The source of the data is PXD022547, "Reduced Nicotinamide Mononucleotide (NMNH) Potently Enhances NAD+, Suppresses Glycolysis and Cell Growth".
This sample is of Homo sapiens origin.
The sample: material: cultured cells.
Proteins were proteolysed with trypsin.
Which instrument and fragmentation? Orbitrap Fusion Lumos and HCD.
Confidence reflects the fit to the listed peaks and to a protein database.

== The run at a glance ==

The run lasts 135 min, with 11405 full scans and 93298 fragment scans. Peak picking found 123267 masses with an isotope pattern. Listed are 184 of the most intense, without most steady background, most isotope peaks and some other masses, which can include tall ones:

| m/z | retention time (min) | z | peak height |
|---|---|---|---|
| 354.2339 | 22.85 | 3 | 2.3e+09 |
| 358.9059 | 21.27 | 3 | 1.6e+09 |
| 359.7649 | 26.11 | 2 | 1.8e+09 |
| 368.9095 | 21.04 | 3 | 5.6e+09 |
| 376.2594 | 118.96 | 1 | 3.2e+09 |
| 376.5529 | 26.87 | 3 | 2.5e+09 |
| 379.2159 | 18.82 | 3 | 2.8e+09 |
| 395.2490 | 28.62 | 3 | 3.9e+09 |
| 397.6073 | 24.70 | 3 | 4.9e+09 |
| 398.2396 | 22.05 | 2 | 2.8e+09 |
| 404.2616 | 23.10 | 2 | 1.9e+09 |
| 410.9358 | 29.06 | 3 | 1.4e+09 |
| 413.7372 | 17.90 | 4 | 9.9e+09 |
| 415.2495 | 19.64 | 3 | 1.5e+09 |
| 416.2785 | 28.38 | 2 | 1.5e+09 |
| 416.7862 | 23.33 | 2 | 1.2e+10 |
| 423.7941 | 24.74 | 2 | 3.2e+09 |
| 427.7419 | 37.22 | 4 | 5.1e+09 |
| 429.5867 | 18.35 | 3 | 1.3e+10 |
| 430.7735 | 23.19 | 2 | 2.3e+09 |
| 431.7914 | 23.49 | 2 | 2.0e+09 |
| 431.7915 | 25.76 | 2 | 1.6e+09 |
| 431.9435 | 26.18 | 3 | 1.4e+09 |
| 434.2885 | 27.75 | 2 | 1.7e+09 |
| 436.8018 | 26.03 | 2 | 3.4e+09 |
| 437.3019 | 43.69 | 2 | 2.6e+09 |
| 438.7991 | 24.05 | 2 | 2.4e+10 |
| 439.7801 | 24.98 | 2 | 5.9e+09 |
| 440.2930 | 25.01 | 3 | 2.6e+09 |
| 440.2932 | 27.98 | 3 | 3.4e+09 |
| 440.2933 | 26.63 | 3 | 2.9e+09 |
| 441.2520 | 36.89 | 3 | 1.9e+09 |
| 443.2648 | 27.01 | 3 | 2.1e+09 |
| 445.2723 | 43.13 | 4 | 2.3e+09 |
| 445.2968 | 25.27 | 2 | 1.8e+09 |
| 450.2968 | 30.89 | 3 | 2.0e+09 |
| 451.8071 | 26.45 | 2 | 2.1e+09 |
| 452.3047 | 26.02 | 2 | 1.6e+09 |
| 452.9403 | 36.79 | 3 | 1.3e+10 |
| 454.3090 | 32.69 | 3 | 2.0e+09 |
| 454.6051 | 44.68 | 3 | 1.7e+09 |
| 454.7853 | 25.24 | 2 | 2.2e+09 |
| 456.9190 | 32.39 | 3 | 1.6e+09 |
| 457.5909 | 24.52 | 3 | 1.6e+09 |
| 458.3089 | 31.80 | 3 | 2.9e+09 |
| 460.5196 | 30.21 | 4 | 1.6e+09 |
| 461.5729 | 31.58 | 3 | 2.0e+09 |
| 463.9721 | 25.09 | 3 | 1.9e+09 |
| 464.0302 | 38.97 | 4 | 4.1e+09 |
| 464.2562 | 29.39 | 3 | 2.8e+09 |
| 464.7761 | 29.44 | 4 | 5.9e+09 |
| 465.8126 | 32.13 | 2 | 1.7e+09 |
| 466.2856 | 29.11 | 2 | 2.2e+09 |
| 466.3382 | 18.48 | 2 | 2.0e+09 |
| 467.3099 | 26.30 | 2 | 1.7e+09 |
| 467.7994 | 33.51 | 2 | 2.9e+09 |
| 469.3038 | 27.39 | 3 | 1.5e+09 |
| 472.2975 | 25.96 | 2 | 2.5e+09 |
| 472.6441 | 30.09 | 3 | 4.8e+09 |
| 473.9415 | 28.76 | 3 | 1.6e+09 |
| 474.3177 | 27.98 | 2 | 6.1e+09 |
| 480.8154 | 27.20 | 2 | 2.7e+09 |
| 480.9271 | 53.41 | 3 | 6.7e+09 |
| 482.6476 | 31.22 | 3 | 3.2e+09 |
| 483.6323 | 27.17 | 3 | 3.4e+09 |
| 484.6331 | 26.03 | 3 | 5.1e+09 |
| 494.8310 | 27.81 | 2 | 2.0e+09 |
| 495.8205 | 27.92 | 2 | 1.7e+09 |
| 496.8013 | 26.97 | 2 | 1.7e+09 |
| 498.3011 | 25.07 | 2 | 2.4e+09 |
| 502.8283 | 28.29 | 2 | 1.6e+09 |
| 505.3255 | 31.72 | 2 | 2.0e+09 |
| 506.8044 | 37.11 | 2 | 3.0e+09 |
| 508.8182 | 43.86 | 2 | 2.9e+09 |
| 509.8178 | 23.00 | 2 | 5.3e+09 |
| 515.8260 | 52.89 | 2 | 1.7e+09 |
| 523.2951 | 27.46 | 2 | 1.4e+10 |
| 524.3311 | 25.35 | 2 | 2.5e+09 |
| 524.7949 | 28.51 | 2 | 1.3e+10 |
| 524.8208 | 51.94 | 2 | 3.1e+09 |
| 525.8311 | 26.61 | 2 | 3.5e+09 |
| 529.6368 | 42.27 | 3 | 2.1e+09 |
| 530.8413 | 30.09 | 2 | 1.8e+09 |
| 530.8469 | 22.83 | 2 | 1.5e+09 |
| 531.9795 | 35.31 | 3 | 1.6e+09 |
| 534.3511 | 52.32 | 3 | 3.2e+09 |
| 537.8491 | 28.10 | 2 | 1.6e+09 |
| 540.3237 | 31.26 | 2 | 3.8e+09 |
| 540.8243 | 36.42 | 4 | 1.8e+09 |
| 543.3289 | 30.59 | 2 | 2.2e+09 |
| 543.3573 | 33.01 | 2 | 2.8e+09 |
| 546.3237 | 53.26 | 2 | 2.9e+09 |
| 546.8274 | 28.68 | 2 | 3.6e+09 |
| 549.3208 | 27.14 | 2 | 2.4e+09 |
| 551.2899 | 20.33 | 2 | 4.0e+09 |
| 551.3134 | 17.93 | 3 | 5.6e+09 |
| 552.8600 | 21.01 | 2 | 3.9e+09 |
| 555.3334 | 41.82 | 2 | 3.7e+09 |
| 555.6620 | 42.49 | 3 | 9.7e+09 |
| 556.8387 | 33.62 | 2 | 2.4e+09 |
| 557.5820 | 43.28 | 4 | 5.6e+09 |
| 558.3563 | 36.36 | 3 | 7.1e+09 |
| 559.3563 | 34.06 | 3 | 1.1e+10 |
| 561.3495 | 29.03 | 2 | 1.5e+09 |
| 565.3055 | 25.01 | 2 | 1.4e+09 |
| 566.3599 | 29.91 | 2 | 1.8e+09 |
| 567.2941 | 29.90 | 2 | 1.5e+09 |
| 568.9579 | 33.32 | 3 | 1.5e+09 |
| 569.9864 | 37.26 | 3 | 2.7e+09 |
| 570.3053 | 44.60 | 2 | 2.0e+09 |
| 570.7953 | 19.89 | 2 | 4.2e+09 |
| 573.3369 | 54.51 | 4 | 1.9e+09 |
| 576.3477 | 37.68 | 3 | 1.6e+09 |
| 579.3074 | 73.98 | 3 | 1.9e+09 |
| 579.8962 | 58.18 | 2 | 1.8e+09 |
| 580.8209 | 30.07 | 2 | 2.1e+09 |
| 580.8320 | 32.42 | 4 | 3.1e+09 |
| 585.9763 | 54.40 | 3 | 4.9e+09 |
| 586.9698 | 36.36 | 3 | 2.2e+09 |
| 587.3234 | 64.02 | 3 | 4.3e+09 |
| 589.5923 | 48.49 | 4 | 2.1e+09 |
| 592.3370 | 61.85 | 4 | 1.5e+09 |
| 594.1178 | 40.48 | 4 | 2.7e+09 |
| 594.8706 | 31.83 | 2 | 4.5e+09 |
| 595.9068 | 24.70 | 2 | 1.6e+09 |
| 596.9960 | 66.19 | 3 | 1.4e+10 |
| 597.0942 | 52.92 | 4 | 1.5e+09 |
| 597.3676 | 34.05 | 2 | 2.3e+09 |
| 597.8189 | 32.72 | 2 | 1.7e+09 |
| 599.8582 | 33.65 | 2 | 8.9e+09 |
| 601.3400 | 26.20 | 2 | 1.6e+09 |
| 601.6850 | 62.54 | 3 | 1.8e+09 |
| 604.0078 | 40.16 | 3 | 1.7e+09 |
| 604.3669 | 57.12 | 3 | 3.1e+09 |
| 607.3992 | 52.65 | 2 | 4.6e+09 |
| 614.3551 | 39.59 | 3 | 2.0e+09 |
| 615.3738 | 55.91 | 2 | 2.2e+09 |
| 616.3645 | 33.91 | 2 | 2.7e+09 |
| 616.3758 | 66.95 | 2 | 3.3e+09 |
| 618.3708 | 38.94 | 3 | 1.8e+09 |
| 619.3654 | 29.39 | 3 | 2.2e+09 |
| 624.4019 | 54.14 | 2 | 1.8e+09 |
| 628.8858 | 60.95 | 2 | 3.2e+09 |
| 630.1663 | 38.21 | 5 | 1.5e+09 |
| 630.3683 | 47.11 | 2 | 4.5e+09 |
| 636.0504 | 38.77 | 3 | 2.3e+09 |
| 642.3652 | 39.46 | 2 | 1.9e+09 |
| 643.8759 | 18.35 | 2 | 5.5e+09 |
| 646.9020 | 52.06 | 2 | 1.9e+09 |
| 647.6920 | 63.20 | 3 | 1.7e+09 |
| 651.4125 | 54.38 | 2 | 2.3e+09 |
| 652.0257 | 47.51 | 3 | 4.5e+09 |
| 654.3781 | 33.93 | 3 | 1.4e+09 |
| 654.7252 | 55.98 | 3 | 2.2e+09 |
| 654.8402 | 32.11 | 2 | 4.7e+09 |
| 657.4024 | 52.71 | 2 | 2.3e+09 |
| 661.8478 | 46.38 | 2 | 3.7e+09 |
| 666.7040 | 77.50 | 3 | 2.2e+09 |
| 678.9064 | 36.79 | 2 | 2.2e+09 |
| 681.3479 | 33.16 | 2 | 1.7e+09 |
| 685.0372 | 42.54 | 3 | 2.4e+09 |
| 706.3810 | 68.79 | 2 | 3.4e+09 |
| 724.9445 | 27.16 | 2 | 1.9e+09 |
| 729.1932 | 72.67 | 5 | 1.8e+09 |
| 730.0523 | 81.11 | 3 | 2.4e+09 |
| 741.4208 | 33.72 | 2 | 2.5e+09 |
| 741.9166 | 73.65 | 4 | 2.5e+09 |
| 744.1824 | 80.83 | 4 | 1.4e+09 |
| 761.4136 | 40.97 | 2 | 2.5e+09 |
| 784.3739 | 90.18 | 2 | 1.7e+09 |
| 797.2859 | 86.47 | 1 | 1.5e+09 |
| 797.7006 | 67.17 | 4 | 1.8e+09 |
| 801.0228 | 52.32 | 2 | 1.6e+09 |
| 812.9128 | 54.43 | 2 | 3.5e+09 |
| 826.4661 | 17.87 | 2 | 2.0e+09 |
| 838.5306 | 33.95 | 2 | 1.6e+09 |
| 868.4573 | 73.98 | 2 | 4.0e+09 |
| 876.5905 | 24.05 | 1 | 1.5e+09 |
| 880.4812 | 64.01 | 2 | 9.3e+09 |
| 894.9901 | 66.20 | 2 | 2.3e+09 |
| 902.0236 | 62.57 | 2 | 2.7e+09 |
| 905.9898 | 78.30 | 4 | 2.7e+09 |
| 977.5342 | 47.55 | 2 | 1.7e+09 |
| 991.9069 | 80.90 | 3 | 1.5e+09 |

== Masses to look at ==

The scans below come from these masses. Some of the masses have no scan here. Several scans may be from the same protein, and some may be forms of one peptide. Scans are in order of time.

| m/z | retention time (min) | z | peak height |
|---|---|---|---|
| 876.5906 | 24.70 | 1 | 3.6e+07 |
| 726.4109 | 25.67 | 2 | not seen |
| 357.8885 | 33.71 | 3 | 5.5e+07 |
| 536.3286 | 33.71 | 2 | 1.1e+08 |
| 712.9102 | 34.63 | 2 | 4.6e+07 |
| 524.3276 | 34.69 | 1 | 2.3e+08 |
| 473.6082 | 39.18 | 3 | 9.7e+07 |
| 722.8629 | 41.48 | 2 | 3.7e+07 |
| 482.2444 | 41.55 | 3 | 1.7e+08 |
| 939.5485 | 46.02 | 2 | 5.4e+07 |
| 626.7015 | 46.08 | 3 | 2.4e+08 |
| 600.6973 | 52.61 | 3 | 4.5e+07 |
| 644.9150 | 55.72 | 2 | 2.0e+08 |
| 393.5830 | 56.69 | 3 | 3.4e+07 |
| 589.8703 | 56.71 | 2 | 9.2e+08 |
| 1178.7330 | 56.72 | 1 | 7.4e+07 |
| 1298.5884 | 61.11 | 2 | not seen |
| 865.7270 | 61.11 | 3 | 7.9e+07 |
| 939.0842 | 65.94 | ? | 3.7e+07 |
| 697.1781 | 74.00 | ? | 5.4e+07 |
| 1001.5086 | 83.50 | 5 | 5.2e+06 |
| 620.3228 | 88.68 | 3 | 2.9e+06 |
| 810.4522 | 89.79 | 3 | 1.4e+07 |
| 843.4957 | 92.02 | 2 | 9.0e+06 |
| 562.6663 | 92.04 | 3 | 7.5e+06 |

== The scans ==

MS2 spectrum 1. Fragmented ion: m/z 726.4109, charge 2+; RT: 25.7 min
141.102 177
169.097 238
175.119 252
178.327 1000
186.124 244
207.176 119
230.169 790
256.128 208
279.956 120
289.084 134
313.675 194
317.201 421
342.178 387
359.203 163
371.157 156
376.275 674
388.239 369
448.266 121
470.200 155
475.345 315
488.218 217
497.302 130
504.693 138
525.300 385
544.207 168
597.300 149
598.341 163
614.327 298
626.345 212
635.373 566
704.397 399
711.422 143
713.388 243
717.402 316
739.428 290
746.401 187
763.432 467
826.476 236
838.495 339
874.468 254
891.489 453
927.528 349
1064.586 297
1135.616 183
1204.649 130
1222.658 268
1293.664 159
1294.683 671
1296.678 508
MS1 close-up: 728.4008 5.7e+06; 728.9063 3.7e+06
Interpretation: (tmt)-SAHTLVGPTPSR
ID confidence: 0.99
Ions assigned:
* 175.12 = y1
* 359.20 = y3
* 614.33 = y6
* 713.39 = y7
* 826.48 = y8
* 927.53 = y9
* 1064.59 = y10
* 1135.62 = y11
* 317.20 = b1
* 388.24 = b2
* 525.30 = b3
* 626.35 = b4
* 739.43 = b5
* 838.50 = b6
* 448.27 = b7++
* 342.18 = y3-NH3
* 597.30 = y6-NH3
* 497.30 = a3
* 717.40 = precursor-H2O++
* 256.13 = internal GPT
* 230.17 = intact tag

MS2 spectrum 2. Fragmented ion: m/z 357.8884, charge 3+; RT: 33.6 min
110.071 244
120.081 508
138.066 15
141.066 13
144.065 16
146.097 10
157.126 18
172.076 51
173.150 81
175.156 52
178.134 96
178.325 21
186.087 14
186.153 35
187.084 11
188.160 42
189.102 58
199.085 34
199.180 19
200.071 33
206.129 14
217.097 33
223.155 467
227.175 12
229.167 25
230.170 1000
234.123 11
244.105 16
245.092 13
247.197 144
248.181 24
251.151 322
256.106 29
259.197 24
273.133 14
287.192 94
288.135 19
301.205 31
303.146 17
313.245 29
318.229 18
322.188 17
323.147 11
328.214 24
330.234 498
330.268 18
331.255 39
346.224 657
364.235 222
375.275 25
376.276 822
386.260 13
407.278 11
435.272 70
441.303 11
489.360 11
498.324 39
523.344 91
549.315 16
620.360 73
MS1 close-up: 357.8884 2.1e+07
Interpretation: HILANFK(tmt)
ID confidence: 0.95
Ions assigned:
* 376.28 = y1
* 523.34 = y2
* 251.15 = b2
* 364.24 = b3
* 435.27 = b4
* 549.32 = b5
* 620.36 = y3-NH3
* 346.22 = b3-H2O
* 223.16 = a2
* 407.28 = a4
* 186.09 = internal AN
* 199.18 = internal IL-CO
* 227.18 = internal IL
* 110.07 = imm H
* 120.08 = imm F
* 230.17 = intact tag

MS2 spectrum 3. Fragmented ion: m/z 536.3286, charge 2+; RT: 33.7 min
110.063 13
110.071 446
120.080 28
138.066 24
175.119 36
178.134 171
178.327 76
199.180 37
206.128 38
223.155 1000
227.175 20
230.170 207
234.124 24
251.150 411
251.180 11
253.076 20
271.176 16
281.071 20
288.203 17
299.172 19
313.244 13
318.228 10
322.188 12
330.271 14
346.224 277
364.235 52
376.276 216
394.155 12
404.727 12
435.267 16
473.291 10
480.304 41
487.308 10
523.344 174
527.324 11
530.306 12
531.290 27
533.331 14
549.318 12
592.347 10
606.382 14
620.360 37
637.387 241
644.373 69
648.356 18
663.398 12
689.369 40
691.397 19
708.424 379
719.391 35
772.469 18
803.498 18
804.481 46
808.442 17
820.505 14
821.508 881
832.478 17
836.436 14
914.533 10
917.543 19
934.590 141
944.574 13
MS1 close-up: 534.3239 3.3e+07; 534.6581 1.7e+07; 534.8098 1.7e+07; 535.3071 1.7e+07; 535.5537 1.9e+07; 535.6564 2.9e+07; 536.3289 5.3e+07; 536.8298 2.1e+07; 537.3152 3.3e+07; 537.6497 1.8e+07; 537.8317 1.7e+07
Same neutral mass as scan 2, in a different charge state and at about the same time. Shared peaks include that scan's b2, b3, b4, b5, y1 and y2.
Interpretation: HILANFK(tmt)
ID confidence: 0.99
Ions assigned:
* 376.28 = y1
* 523.34 = y2
* 637.39 = y3
* 708.42 = y4
* 821.51 = y5
* 934.59 = y6
* 251.15 = b2
* 364.24 = b3
* 435.27 = b4
* 549.32 = b5
* 620.36 = y3-NH3
* 691.40 = y4-NH3
* 804.48 = y5-NH3
* 346.22 = b3-H2O
* 223.16 = a2
* 527.32 = precursor-H2O++
* 199.18 = internal IL-CO
* 227.18 = internal IL
* 299.17 = internal LAN
* 110.07 = imm H
* 120.08 = imm F
* 230.17 = intact tag

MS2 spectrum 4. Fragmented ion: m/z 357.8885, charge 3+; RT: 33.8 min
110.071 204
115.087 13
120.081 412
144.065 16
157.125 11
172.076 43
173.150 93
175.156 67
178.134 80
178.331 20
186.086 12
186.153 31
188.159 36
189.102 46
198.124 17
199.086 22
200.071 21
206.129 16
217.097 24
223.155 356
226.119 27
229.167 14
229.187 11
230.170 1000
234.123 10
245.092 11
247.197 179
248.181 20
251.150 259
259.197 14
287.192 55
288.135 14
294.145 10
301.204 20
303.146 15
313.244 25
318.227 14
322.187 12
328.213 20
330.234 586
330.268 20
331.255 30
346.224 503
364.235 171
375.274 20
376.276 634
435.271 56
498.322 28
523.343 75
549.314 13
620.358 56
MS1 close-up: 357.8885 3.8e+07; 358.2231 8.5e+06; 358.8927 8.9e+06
The same precursor as scan 2 and at about the same time. The peaks in common include that scan's b2, b3, b4, b5, y1 and y2.
Interpretation: HILANFK(tmt)
ID confidence: 0.98
Ions assigned:
* 376.28 = y1
* 523.34 = y2
* 251.15 = b2
* 364.24 = b3
* 435.27 = b4
* 549.31 = b5
* 620.36 = y3-NH3
* 346.22 = b3-H2O
* 223.16 = a2
* 186.09 = internal AN
* 110.07 = imm H
* 120.08 = imm F
* 230.17 = intact tag

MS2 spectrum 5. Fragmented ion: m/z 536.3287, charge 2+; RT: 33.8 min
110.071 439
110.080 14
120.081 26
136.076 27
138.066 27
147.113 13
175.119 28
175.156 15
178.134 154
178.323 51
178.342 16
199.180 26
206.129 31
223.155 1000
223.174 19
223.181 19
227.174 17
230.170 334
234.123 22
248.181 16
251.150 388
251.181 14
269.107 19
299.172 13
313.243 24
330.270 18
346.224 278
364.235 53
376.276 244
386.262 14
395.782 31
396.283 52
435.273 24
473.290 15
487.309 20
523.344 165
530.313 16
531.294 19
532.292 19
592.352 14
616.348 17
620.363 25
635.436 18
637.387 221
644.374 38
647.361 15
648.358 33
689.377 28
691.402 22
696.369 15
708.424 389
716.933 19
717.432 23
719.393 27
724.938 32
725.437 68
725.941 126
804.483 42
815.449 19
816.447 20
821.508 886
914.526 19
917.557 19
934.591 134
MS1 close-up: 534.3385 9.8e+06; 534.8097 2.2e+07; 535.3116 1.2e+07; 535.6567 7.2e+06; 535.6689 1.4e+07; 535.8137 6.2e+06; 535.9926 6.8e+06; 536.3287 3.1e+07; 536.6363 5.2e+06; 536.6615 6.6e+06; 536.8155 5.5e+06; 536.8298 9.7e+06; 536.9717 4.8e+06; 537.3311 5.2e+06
Same precursor as scan 3 and at about the same time. The peaks in common include that scan's b3, b4, y1, y2, y3, y4, y5 and y6.
Interpretation: HILANFK(tmt)
ID confidence: 0.99
Ions assigned:
* 376.28 = y1
* 523.34 = y2
* 637.39 = y3
* 708.42 = y4
* 821.51 = y5
* 934.59 = y6
* 251.15 = b2
* 364.24 = b3
* 435.27 = b4
* 620.36 = y3-NH3
* 691.40 = y4-NH3
* 804.48 = y5-NH3
* 346.22 = b3-H2O
* 532.29 = b5-NH3
* 223.16 = a2
* 199.18 = internal IL-CO
* 227.17 = internal IL
* 299.17 = internal LAN
* 110.07 = imm H
* 120.08 = imm F
* 230.17 = intact tag

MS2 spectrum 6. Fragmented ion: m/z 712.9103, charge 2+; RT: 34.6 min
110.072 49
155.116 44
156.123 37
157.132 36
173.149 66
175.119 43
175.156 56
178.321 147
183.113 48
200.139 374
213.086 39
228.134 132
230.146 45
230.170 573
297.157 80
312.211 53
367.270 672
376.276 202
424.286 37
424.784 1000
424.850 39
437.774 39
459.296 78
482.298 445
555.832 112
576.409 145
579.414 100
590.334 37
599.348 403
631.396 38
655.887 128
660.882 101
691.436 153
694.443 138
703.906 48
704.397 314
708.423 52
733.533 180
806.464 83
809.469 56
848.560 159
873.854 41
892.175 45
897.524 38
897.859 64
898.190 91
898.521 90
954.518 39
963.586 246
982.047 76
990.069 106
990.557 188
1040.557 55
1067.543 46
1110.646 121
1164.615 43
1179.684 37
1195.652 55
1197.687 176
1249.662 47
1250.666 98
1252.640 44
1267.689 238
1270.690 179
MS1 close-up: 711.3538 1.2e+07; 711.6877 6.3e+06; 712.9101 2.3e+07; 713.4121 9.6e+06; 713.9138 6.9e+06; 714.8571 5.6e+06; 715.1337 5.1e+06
Interpretation: unassigned

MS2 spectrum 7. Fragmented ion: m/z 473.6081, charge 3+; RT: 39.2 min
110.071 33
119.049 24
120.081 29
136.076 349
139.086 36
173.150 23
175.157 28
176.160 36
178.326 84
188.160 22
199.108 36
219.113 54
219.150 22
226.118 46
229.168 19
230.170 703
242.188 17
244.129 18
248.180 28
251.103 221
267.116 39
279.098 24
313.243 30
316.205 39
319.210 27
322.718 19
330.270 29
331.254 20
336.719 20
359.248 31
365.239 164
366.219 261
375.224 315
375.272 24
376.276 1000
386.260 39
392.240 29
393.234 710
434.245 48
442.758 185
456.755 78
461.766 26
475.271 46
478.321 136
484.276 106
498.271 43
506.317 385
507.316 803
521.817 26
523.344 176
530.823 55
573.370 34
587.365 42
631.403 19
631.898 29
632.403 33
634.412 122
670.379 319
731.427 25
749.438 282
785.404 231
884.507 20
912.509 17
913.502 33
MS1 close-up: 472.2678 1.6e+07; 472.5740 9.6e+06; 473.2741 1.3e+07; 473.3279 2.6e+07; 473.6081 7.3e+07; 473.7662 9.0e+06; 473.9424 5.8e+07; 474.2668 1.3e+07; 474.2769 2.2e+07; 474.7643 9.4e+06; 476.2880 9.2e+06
Interpretation: YIK(tmt)DYMK(tmt)
ID confidence: 0.90
Ions assigned:
* 376.28 = y1
* 507.32 = y2
* 670.38 = y3
* 785.40 = y4
* 634.41 = b3
* 749.44 = b4
* 375.22 = b4++
* 912.51 = b5
* 456.76 = b5++
* 359.25 = y1-NH3
* 731.43 = b4-H2O
* 366.22 = b4-H2O++
* 884.51 = a5
* 251.10 = internal DY-CO
* 279.10 = internal DY
* 136.08 = imm Y
* 230.17 = intact tag

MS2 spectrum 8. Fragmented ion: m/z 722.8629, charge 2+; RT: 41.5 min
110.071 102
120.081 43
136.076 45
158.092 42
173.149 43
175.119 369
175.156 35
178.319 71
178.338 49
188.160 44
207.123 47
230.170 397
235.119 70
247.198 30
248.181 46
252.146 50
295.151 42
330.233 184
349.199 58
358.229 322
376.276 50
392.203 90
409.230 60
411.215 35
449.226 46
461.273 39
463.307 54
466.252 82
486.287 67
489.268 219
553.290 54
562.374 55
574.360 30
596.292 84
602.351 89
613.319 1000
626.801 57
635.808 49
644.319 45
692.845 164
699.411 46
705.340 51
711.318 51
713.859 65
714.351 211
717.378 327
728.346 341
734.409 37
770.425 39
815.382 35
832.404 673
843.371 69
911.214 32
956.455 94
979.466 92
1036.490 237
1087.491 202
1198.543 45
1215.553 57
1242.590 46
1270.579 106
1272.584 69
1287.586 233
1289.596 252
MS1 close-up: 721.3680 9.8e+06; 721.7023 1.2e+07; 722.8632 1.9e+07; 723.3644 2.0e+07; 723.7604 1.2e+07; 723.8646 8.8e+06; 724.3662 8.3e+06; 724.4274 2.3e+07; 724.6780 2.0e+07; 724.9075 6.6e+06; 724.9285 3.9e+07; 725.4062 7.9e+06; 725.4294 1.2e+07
Interpretation: (tmt)-QMLDDFGPHR
ID confidence: 0.99
Ions assigned:
* 175.12 = y1
* 409.23 = y3
* 466.25 = y4
* 613.32 = y5
* 728.35 = y6
* 843.37 = y7
* 956.46 = y8
* 1087.49 = y9
* 358.23 = b1
* 489.27 = b2
* 602.35 = b3
* 717.38 = b4
* 832.40 = b5
* 979.47 = b6
* 1036.49 = b7
* 635.81 = b9++
* 158.09 = y1-NH3
* 295.15 = y2-NH3
* 392.20 = y3-NH3
* 449.23 = y4-NH3
* 596.29 = y5-NH3
* 711.32 = y6-NH3
* 815.38 = b5-NH3
* 626.80 = b9-H2O++
* 330.23 = a1
* 461.27 = a2
* 574.36 = a3
* 713.86 = precursor-H2O++
* 714.35 = precursor-NH3++
* 207.12 = internal PH-CO
* 235.12 = internal PH
* 110.07 = imm H
* 120.08 = imm F
* 230.17 = intact tag

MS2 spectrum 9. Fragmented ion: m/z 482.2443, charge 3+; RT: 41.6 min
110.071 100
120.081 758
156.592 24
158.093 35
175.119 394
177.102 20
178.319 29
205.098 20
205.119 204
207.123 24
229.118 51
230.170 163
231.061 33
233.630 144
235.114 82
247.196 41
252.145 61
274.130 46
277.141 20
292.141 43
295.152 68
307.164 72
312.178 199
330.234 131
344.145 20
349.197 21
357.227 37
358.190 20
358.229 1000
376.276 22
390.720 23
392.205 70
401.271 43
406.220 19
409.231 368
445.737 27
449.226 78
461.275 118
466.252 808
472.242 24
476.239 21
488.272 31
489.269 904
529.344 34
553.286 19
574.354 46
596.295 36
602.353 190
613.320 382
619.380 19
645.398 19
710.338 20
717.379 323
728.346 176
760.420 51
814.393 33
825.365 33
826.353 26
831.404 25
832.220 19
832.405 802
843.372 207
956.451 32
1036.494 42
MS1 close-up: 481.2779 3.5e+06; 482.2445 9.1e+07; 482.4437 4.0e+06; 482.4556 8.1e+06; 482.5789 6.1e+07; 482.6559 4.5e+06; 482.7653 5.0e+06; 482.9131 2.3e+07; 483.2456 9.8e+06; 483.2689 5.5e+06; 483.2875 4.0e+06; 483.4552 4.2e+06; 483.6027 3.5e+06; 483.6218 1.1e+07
Same neutral mass as scan 8, at another charge and at about the same time. The peaks in common include that scan's b7, y1, y3, y4, y5, y6, y7 and y8.
Interpretation: (tmt)-QMLDDFGPHR
ID confidence: 0.99
Ions assigned:
* 175.12 = y1
* 312.18 = y2
* 156.59 = y2++
* 409.23 = y3
* 205.12 = y3++
* 466.25 = y4
* 233.63 = y4++
* 613.32 = y5
* 307.16 = y5++
* 728.35 = y6
* 843.37 = y7
* 956.45 = y8
* 358.23 = b1
* 489.27 = b2
* 602.35 = b3
* 717.38 = b4
* 832.41 = b5
* 1036.49 = b7
* 158.09 = y1-NH3
* 295.15 = y2-NH3
* 392.21 = y3-NH3
* 449.23 = y4-NH3
* 596.30 = y5-NH3
* 710.34 = y6-H2O
* 825.37 = y7-H2O
* 826.35 = y7-NH3
* 472.24 = b2-NH3
* 814.39 = b5-H2O
* 330.23 = a1
* 461.28 = a2
* 574.35 = a3
* 476.24 = precursor-H2O+++
* 177.10 = internal FG-CO
* 205.10 = internal FG
* 229.12 = internal LD
* 231.06 = internal DD
* 292.14 = internal GPH
* 344.15 = internal LDD
* 110.07 = imm H
* 120.08 = imm F
* 230.17 = intact tag

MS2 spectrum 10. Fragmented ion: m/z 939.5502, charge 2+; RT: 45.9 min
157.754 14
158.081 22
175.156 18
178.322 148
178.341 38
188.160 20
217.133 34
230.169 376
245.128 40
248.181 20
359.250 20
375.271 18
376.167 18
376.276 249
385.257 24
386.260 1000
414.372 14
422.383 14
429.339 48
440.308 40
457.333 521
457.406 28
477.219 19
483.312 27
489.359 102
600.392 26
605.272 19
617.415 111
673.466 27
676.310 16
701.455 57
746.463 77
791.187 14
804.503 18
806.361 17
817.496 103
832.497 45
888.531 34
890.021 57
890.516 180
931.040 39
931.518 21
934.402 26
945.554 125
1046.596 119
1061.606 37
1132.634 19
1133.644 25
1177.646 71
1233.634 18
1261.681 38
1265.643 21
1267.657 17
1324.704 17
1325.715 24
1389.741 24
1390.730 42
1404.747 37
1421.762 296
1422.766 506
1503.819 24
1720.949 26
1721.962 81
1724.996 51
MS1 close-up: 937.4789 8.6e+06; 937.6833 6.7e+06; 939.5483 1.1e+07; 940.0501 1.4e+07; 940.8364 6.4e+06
Interpretation: VK(tmt)PFMTGAAEQIK(tmt)
ID confidence: 0.99
Ions assigned:
* 376.28 = y1
* 489.36 = y2
* 617.42 = y3
* 746.46 = y4
* 817.50 = y5
* 888.53 = y6
* 945.55 = y7
* 1046.60 = y8
* 1177.65 = y9
* 1324.70 = y10
* 1421.76 = y11
* 890.02 = y12++
* 457.33 = b2
* 701.46 = b4
* 832.50 = b5
* 1061.61 = b8
* 1132.63 = b9
* 1261.68 = b10
* 1389.74 = b11
* 359.25 = y1-NH3
* 600.39 = y3-NH3
* 1404.75 = y11-NH3
* 440.31 = b2-NH3
* 429.34 = a2
* 804.50 = a5
* 931.04 = precursor-NH3++
* 217.13 = internal PF-CO
* 245.13 = internal PF
* 376.17 = internal PFM
* 477.22 = internal PFMT
* 605.27 = internal PFMTGA
* 230.17 = intact tag
* 1133.64 = b9 iso1
* 1325.72 = y10 iso1
* 1422.77 = y11 iso1

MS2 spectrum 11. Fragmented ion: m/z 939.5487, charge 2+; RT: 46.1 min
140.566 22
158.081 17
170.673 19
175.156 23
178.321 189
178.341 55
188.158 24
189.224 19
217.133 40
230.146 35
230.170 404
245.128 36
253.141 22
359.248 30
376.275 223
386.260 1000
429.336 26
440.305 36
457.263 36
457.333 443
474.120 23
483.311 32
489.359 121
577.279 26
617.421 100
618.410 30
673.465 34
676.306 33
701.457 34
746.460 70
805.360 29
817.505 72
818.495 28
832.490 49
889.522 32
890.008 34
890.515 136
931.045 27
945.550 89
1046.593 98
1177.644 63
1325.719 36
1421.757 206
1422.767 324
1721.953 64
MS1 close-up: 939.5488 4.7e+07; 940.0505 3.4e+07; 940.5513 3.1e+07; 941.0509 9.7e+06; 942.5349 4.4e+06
The same precursor as scan 10 and at about the same time. Recurring here: scan 10's y3, y4, y5, y7, y8, y9, y11 and y12++.
Interpretation: VK(tmt)PFMTGAAEQIK(tmt)
ID confidence: 0.99
Ions assigned:
* 376.28 = y1
* 489.36 = y2
* 617.42 = y3
* 746.46 = y4
* 817.51 = y5
* 945.55 = y7
* 1046.59 = y8
* 1177.64 = y9
* 1421.76 = y11
* 890.01 = y12++
* 457.33 = b2
* 701.46 = b4
* 832.49 = b5
* 359.25 = y1-NH3
* 440.31 = b2-NH3
* 429.34 = a2
* 931.05 = precursor-NH3++
* 230.17 = intact tag
* 1422.77 = y11 iso1

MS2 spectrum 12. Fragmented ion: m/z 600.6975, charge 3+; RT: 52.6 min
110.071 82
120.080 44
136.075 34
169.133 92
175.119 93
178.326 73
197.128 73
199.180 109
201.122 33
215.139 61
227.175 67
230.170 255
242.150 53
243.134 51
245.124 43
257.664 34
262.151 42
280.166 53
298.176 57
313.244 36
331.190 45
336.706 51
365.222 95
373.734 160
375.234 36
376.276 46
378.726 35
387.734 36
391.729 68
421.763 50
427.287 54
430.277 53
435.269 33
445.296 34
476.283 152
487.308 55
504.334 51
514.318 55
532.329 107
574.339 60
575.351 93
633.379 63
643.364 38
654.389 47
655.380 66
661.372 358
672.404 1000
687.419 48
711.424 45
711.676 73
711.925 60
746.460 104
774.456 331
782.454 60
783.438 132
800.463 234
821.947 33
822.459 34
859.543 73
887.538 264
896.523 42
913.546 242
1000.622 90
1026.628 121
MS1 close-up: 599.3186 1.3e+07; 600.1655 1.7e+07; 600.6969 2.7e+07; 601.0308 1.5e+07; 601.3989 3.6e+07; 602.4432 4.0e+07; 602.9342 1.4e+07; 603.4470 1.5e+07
Interpretation: SSK(tmt)ELLLQPVTISR
ID confidence: 0.99
Ions assigned:
* 175.12 = y1
* 262.15 = y2
* 375.23 = y3
* 476.28 = y4
* 575.35 = y5
* 672.40 = y6
* 336.71 = y6++
* 800.46 = y7
* 913.55 = y8
* 1026.63 = y9
* 532.33 = b3
* 661.37 = b4
* 331.19 = b4++
* 774.46 = b5
* 387.73 = b5++
* 887.54 = b6
* 1000.62 = b7
* 245.12 = y2-NH3
* 654.39 = y6-H2O
* 655.38 = y6-NH3
* 782.45 = y7-H2O
* 783.44 = y7-NH3
* 391.73 = y7-H2O++
* 896.52 = y8-NH3
* 514.32 = b3-H2O
* 257.66 = b3-H2O++
* 643.36 = b4-H2O
* 378.73 = b5-H2O++
* 435.27 = b6-H2O++
* 504.33 = a3
* 633.38 = a4
* 746.46 = a5
* 859.54 = a6
* 169.13 = internal PV-CO
* 197.13 = internal PV
* 199.18 = internal LL-CO
* 201.12 = internal VT
* 215.14 = internal TI
* 227.18 = internal LL
* 242.15 = internal LQ
* 243.13 = internal EL
* 280.17 = internal PVT-H2O
* 298.18 = internal PVT
* 427.29 = internal SK(tmt)-H2O
* 445.30 = internal SK(tmt)
* 487.31 = internal K(tmt)E
* 574.34 = internal SK(tmt)E
* 230.17 = intact tag

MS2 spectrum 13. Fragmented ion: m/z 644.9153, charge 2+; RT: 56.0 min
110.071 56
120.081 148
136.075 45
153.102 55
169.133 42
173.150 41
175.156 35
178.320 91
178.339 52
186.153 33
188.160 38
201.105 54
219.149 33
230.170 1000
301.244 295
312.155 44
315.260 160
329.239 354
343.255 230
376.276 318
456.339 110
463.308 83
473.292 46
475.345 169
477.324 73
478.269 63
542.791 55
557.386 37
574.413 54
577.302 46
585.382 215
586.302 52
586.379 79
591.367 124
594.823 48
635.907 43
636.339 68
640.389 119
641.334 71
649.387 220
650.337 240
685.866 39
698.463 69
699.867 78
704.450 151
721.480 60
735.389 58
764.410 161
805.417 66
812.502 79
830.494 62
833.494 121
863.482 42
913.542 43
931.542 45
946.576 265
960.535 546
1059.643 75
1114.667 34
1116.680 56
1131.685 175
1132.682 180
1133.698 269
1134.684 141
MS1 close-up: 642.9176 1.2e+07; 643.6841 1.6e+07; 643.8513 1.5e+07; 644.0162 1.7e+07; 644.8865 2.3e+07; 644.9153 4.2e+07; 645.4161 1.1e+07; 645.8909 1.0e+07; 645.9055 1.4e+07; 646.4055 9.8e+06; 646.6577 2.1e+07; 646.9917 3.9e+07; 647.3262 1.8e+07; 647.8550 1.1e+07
Interpretation: (tmt)-IIEIQSK(tmt)
ID confidence: 0.45
Next best: (tmt)-IIELQSK(tmt), 0.45
The I/L forms fit the peaks equally well.
Ions assigned under the best match:
* 376.28 = y1
* 463.31 = y2
* 591.37 = y3
* 704.45 = y4
* 833.49 = y5
* 946.58 = y6
* 343.26 = b1
* 456.34 = b2
* 585.38 = b3
* 698.46 = b4
* 315.26 = a1
* 557.39 = a3
* 635.91 = precursor-H2O++
* 230.17 = intact tag

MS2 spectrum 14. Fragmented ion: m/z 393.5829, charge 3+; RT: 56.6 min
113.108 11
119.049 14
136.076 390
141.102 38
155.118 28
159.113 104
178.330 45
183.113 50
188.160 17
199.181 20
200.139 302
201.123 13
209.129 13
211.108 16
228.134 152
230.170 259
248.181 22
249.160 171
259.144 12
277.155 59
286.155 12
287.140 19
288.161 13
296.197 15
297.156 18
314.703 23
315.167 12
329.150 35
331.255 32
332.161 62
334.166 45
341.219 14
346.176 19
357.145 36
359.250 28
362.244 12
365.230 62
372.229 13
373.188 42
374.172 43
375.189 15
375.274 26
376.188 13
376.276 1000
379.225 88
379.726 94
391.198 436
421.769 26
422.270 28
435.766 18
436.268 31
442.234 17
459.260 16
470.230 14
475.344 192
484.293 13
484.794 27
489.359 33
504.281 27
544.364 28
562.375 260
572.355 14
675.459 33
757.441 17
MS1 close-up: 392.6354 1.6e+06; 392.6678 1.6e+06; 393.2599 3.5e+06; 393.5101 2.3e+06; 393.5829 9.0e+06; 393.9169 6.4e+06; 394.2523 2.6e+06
Interpretation: NLYIISVK(tmt)
ID confidence: 0.99
Ions assigned:
* 376.28 = y1
* 475.34 = y2
* 562.38 = y3
* 675.46 = y4
* 228.13 = b2
* 391.20 = b3
* 504.28 = b4
* 359.25 = y1-NH3
* 544.36 = y3-H2O
* 211.11 = b2-NH3
* 373.19 = b3-H2O
* 374.17 = b3-NH3
* 200.14 = a2
* 183.11 = internal IS-H2O
* 201.12 = internal IS
* 249.16 = internal LY-CO
* 277.16 = internal LY
* 136.08 = imm Y
* 230.17 = intact tag

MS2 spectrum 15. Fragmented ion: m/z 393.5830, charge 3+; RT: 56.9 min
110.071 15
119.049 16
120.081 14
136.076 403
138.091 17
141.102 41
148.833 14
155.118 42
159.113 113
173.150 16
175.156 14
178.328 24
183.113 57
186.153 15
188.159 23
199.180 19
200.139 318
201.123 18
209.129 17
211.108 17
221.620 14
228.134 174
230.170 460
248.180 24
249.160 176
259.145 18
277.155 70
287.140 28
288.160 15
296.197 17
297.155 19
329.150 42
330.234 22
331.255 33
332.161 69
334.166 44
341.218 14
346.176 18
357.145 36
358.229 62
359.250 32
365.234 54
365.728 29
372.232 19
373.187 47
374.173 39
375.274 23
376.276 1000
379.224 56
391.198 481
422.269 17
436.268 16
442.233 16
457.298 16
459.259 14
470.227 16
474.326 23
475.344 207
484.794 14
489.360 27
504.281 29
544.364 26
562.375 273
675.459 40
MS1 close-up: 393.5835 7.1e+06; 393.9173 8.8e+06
The same precursor as scan 14 and at about the same time. Shared peaks include that scan's b2, b3, b4, y1, y2, y3 and y4.
Interpretation: NLYIISVK(tmt)
ID confidence: 0.99
Ions assigned:
* 376.28 = y1
* 475.34 = y2
* 562.38 = y3
* 675.46 = y4
* 228.13 = b2
* 391.20 = b3
* 504.28 = b4
* 359.25 = y1-NH3
* 544.36 = y3-H2O
* 211.11 = b2-NH3
* 373.19 = b3-H2O
* 374.17 = b3-NH3
* 200.14 = a2
* 183.11 = internal IS-H2O
* 201.12 = internal IS
* 249.16 = internal LY-CO
* 277.16 = internal LY
* 136.08 = imm Y
* 230.17 = intact tag

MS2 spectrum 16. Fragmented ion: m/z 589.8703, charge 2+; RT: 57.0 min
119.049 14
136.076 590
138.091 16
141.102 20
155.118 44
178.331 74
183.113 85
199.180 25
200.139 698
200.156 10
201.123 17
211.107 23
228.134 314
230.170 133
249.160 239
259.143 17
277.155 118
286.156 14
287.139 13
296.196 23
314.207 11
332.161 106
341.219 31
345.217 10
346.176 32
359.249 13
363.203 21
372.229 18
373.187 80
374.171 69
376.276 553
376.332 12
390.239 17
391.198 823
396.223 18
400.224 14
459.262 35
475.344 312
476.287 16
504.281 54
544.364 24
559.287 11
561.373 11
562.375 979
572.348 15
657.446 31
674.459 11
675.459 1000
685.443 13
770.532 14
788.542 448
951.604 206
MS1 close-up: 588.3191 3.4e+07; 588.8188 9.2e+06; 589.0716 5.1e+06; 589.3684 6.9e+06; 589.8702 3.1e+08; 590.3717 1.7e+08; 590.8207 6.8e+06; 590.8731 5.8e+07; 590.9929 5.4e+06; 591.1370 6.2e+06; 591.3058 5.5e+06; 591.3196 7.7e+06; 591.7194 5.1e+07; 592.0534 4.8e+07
Same neutral mass as scan 14, in a different charge state and at about the same time. Recurring here: that scan's b2, b3, b4, y1, y2, y3 and y4.
Interpretation: NLYIISVK(tmt)
ID confidence: 0.99
Ions assigned:
* 376.28 = y1
* 475.34 = y2
* 562.38 = y3
* 675.46 = y4
* 788.54 = y5
* 951.60 = y6
* 228.13 = b2
* 391.20 = b3
* 504.28 = b4
* 359.25 = y1-NH3
* 544.36 = y3-H2O
* 657.45 = y4-H2O
* 770.53 = y5-H2O
* 211.11 = b2-NH3
* 373.19 = b3-H2O
* 374.17 = b3-NH3
* 200.14 = a2
* 363.20 = a3
* 476.29 = a4
* 183.11 = internal IS-H2O
* 201.12 = internal IS
* 249.16 = internal LY-CO
* 277.16 = internal LY
* 296.20 = internal IIS-H2O
* 314.21 = internal IIS
* 390.24 = internal LYI
* 136.08 = imm Y
* 230.17 = intact tag

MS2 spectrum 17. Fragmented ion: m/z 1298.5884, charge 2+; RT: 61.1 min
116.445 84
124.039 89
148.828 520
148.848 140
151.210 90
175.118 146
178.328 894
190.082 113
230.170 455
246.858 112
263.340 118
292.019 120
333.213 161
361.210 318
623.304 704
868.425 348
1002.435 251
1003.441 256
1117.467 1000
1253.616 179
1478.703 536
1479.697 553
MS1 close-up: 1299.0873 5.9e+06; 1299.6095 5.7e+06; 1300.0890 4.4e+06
Interpretation: (tmt)-MFDYTDDPEGPVMPGSHSVER at M+1
ID confidence: 0.90
Ions assigned:
* 175.12 = y1
* 868.43 = y8
* 1478.70 = y14
* 361.21 = b1
* 623.30 = b3
* 1002.44 = b6
* 1117.47 = b7
* 333.21 = a1
* 230.17 = intact tag
* 1003.44 = b6 iso1
* 1479.70 = y14 iso1

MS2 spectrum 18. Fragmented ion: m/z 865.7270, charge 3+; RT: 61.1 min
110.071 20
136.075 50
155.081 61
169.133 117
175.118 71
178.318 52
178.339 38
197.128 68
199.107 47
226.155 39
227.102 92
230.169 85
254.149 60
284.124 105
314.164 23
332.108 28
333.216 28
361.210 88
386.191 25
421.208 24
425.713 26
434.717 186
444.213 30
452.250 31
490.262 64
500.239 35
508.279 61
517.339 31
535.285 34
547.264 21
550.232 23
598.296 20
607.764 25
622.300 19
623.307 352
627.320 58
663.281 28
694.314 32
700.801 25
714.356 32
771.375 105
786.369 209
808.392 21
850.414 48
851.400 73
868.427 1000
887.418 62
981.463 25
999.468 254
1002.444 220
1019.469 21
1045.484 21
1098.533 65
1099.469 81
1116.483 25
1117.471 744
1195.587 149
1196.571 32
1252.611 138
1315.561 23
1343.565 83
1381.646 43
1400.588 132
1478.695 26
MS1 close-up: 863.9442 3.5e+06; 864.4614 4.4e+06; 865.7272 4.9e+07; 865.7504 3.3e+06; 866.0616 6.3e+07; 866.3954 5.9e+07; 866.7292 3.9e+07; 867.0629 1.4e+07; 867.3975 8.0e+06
Interpretation: (tmt)-MFDYTDDPEGPVMPGSHSVER
ID confidence: 0.99
Ions assigned:
* 175.12 = y1
* 490.26 = y4
* 627.32 = y5
* 314.16 = y5++
* 714.36 = y6
* 771.38 = y7
* 386.19 = y7++
* 868.43 = y8
* 434.72 = y8++
* 999.47 = y9
* 500.24 = y9++
* 1098.53 = y10
* 1195.59 = y11
* 598.30 = y11++
* 1252.61 = y12
* 1381.65 = y13
* 1478.70 = y14
* 361.21 = b1
* 508.28 = b2
* 623.31 = b3
* 786.37 = b4
* 887.42 = b5
* 1002.44 = b6
* 1117.47 = b7
* 1343.57 = b9
* 1400.59 = b10
* 850.41 = y8-H2O
* 851.40 = y8-NH3
* 425.71 = y8-H2O++
* 981.46 = y9-H2O
* 1099.47 = b7-H2O
* 333.22 = a1
* 155.08 = internal GP
* 169.13 = internal PV-CO
* 197.13 = internal PV
* 199.11 = internal PE-CO
* 227.10 = internal PE
* 254.15 = internal GPV
* 284.12 = internal PEG
* 332.11 = internal TDD
* 110.07 = imm H
* 136.08 = imm Y
* 230.17 = intact tag

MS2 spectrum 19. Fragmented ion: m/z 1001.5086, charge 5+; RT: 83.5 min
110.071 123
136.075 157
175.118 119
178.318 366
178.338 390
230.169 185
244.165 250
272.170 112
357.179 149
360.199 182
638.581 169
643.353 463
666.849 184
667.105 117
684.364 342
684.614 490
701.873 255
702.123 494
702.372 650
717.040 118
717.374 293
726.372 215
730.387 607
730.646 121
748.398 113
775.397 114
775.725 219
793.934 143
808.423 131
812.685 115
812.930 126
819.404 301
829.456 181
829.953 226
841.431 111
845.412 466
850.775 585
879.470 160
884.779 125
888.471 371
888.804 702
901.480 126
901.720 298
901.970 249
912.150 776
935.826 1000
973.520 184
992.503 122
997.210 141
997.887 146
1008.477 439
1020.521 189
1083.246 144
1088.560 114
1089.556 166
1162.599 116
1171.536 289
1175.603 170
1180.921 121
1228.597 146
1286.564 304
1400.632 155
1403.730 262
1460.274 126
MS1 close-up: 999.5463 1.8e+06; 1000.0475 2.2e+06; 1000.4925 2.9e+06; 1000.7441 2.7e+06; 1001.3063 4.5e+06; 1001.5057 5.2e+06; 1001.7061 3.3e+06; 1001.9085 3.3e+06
Interpretation: (tmt)-K(tmt)HEAFESDLAAHQDRVEQIAAIAQELNELDYYDSPSVNAR at M+2
ID confidence: 0.55
Next best: (tmt)-K(tmt)HEAFESDLAAHQ(deam)DRVEQIAAIAQELNELDYYDSPSVNAR at M+1, 0.15; (tmt)-K(tmt)HEAFESDLAAHQDRVEQ(deam)IAAIAQELNELDYYDSPSVNAR at M+1, 0.15
Either deamidation, or the instrument picked a heavier isotope.
Ions assigned under the best match:
* 175.12 = y1
* 360.20 = y3
* 643.35 = y6
* 730.39 = y7
* 845.41 = y8
* 1008.48 = y9
* 1171.54 = y10
* 1286.56 = y11
* 701.87 = b8++
* 793.93 = b10++
* 829.46 = b11++
* 850.78 = b18+++
* 888.47 = b19+++
* 912.15 = b20+++
* 935.83 = b21+++
* 973.52 = b22+++
* 997.21 = b23+++
* 357.18 = y7-NH3++
* 1088.56 = b15-H2O++
* 110.07 = imm H
* 136.08 = imm Y
* 230.17 = intact tag
* 702.37 = b8++ iso1
* 829.95 = b11++ iso1
* 888.80 = b19+++ iso1

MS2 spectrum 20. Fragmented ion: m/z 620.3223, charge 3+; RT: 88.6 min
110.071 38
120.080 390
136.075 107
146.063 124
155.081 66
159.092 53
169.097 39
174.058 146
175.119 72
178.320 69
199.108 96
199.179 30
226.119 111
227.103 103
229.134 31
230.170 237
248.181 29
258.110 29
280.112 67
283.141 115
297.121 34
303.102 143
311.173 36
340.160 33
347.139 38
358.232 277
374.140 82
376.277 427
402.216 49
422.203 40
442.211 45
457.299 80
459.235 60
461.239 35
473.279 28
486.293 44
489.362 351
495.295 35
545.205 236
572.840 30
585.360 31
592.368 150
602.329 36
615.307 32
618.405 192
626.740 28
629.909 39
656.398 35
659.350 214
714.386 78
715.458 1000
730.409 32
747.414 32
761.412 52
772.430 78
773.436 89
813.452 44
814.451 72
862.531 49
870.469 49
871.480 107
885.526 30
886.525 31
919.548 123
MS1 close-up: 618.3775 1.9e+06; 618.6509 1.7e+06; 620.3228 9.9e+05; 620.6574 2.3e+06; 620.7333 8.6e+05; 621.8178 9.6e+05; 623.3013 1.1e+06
Interpretation: (ac)-MEANGLGPQGFPELK(tmt)
ID confidence: 0.99
Ions assigned:
* 376.28 = y1
* 489.36 = y2
* 618.41 = y3
* 715.46 = y4
* 358.23 = y4++
* 862.53 = y5
* 919.55 = y6
* 572.84 = y8++
* 174.06 = b1
* 303.10 = b2
* 374.14 = b3
* 545.21 = b5
* 146.06 = a1
* 155.08 = internal GP
* 199.11 = internal PE-CO
* 226.12 = internal PQ
* 227.10 = internal PE
* 283.14 = internal GPQ
* 340.16 = internal GPQG
* 120.08 = imm F
* 230.17 = intact tag

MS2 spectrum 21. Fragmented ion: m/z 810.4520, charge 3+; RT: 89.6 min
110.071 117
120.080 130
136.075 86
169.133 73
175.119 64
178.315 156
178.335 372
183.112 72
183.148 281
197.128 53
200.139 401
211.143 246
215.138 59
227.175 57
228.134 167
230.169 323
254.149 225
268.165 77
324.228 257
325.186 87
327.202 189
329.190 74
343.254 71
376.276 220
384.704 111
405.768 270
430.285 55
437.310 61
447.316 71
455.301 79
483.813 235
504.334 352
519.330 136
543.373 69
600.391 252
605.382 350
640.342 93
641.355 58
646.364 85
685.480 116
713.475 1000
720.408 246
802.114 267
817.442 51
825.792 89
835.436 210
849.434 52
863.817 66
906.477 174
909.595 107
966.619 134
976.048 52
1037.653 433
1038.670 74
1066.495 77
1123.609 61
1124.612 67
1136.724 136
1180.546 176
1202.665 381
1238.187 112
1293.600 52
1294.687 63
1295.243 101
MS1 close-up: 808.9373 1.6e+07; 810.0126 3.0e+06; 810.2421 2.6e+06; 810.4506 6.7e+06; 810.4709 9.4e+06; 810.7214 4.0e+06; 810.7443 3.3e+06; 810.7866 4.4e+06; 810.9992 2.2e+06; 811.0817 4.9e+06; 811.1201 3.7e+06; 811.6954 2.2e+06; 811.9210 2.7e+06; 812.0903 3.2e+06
Interpretation: (tmt)-ISLGLPVGAVINC(cam)ADN(deam)TGAK(tmt)
ID confidence: 0.99
Ions assigned:
* 376.28 = y1
* 447.32 = y2
* 504.33 = y3
* 605.38 = y4
* 720.41 = y5
* 835.44 = y6
* 906.48 = y7
* 1066.50 = y8
* 1180.55 = y9
* 343.25 = b1
* 430.29 = b2
* 543.37 = b3
* 600.39 = b4
* 713.48 = b5
* 909.60 = b7
* 966.62 = b8
* 1037.65 = b9
* 1136.72 = b10
* 685.48 = a5
* 228.13 = internal VGA
* 254.15 = internal PVG
* 268.17 = internal GLP
* 325.19 = internal PVGA
* 327.20 = internal VIN
* 230.17 = intact tag

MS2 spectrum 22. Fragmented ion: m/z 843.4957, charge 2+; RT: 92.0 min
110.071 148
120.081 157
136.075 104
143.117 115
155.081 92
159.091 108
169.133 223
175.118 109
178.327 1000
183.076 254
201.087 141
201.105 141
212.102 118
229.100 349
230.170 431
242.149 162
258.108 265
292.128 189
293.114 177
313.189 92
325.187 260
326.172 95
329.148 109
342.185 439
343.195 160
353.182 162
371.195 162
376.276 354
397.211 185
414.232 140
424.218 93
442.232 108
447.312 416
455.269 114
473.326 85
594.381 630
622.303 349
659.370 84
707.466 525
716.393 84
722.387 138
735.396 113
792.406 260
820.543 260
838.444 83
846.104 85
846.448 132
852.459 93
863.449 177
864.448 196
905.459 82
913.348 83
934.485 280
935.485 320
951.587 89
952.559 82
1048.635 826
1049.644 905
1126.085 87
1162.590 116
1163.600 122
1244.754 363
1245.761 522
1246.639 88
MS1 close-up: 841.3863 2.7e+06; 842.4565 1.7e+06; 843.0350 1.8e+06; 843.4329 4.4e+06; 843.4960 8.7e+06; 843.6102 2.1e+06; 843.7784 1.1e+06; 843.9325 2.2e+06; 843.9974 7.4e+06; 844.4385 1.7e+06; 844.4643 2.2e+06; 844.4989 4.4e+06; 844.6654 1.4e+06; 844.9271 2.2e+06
Interpretation: EAGLAPVPMIIFAK(tmt)
ID confidence: 0.99
Ions assigned:
* 376.28 = y1
* 447.31 = y2
* 594.38 = y3
* 707.47 = y4
* 820.54 = y5
* 951.59 = y6
* 1048.64 = y7
* 1244.75 = y9
* 201.09 = b2
* 258.11 = b3
* 371.20 = b4
* 442.23 = b5
* 735.40 = b8
* 183.08 = b2-H2O
* 353.18 = b4-H2O
* 424.22 = b5-H2O
* 343.20 = a4
* 414.23 = a5
* 242.15 = internal AGL
* 342.19 = internal PMI
* 455.27 = internal PMII
* 120.08 = imm F
* 230.17 = intact tag
* 1049.64 = y7 iso1
* 1245.76 = y9 iso1

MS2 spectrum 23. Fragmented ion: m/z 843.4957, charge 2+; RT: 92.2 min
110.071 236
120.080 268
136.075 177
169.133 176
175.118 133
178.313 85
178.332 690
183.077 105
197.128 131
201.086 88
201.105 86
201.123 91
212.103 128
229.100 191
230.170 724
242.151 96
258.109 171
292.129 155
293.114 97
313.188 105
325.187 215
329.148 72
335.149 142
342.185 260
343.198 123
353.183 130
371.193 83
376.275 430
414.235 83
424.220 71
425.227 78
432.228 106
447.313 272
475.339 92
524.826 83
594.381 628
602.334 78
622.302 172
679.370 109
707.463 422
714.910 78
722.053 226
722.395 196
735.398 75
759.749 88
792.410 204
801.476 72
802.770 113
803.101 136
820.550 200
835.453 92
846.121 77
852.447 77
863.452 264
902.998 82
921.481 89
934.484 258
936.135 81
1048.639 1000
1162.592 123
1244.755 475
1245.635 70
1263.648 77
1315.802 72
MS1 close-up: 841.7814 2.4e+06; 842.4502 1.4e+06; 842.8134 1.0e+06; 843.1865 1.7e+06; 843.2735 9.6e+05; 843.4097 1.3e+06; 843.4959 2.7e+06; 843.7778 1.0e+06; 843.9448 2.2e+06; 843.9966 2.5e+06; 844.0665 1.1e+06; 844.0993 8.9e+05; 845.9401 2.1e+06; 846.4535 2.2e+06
The same precursor as scan 22 and at about the same time. Shared peaks include scan 22's b8, y1, y2, y3, y4, y5, y7 and y9.
Interpretation: EAGLAPVPMIIFAK(tmt)
ID confidence: 0.99
Ions assigned:
* 376.28 = y1
* 447.31 = y2
* 594.38 = y3
* 707.46 = y4
* 820.55 = y5
* 1048.64 = y7
* 524.83 = y7++
* 1244.76 = y9
* 1315.80 = y10
* 201.09 = b2
* 258.11 = b3
* 371.19 = b4
* 735.40 = b8
* 183.08 = b2-H2O
* 353.18 = b4-H2O
* 424.22 = b5-H2O
* 343.20 = a4
* 242.15 = internal AGL
* 313.19 = internal AGLA
* 342.19 = internal PMI
* 602.33 = internal PMIIF
* 120.08 = imm F
* 230.17 = intact tag

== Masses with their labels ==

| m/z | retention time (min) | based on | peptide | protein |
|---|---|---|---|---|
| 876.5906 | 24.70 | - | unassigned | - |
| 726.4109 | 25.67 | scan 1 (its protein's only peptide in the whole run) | (tmt)-SAHTLVGPTPSR | TCOF1 (rests on one peptide) |
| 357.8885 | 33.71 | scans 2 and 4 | HILANFK(tmt) | TPT1 (or a close relative) |
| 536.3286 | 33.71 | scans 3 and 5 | HILANFK(tmt) | TPT1 (or a close relative) |
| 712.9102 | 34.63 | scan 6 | unassigned | - |
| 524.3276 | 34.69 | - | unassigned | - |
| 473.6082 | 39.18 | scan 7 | YIK(tmt)DYMK(tmt) | TPT1 (or a close relative) |
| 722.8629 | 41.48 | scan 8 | (tmt)-QMLDDFGPHR | UROD |
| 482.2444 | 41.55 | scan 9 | (tmt)-QMLDDFGPHR | UROD |
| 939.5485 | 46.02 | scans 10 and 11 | VK(tmt)PFMTGAAEQIK(tmt) | TPT1 (or a close relative) |
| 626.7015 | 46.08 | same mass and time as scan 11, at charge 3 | VK(tmt)PFMTGAAEQIK(tmt) | TPT1 (or a close relative) |
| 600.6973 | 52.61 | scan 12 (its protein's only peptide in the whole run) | SSK(tmt)ELLLQPVTISR | ARPC4 (rests on one peptide) |
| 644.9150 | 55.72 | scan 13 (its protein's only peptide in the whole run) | (tmt)-IIEIQSK(tmt) (I or L uncertain) | RB1CC1 (or a close relative) (rests on one peptide) |
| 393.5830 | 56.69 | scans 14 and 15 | NLYIISVK(tmt) | RPL23 |
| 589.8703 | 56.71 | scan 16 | NLYIISVK(tmt) | RPL23 |
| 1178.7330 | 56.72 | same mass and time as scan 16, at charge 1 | NLYIISVK(tmt) | RPL23 |
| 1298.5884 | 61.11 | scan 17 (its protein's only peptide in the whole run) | (tmt)-MFDYTDDPEGPVMPGSHSVER at M+1 | NCBP1 (rests on one peptide) |
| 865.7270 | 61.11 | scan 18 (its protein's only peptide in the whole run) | (tmt)-MFDYTDDPEGPVMPGSHSVER | NCBP1 (rests on one peptide) |
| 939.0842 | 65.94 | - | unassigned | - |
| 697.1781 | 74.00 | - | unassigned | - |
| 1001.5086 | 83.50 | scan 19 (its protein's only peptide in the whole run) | (tmt)-K(tmt)HEAFESDLAAHQDRVEQIAAIAQELNELDYYDSPSVNAR at M+2 (uncertain) | ACTN1 (rests on one peptide) |
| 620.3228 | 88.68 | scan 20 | (ac)-MEANGLGPQGFPELK(tmt) | UROD |
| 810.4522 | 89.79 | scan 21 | (tmt)-ISLGLPVGAVINC(cam)ADN(deam)TGAK(tmt) | RPL23 |
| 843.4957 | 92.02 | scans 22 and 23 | EAGLAPVPMIIFAK(tmt) | UROD |
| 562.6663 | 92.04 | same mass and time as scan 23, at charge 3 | EAGLAPVPMIIFAK(tmt) | UROD |

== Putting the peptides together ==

- Scans 2, 3, 4, 5, 7, 10 and 11: 3 peptides of Translationally-controlled tumor protein (TPT1, P13693). These scans cover residues 91-97 and 111-130 of its 172 residues. Each could also come from a close relative.
- Scans 8, 9, 20, 22 and 23: 3 peptides of Uroporphyrinogen decarboxylase (UROD, P06132). These scans cover residues 1-15, 250-263 and 323-332 of its 367 residues.
- Scans 14, 15, 16 and 21: 2 peptides of Large ribosomal subunit protein uL14 (RPL23, P62829). These scans cover residues 16-43 of its 140 residues.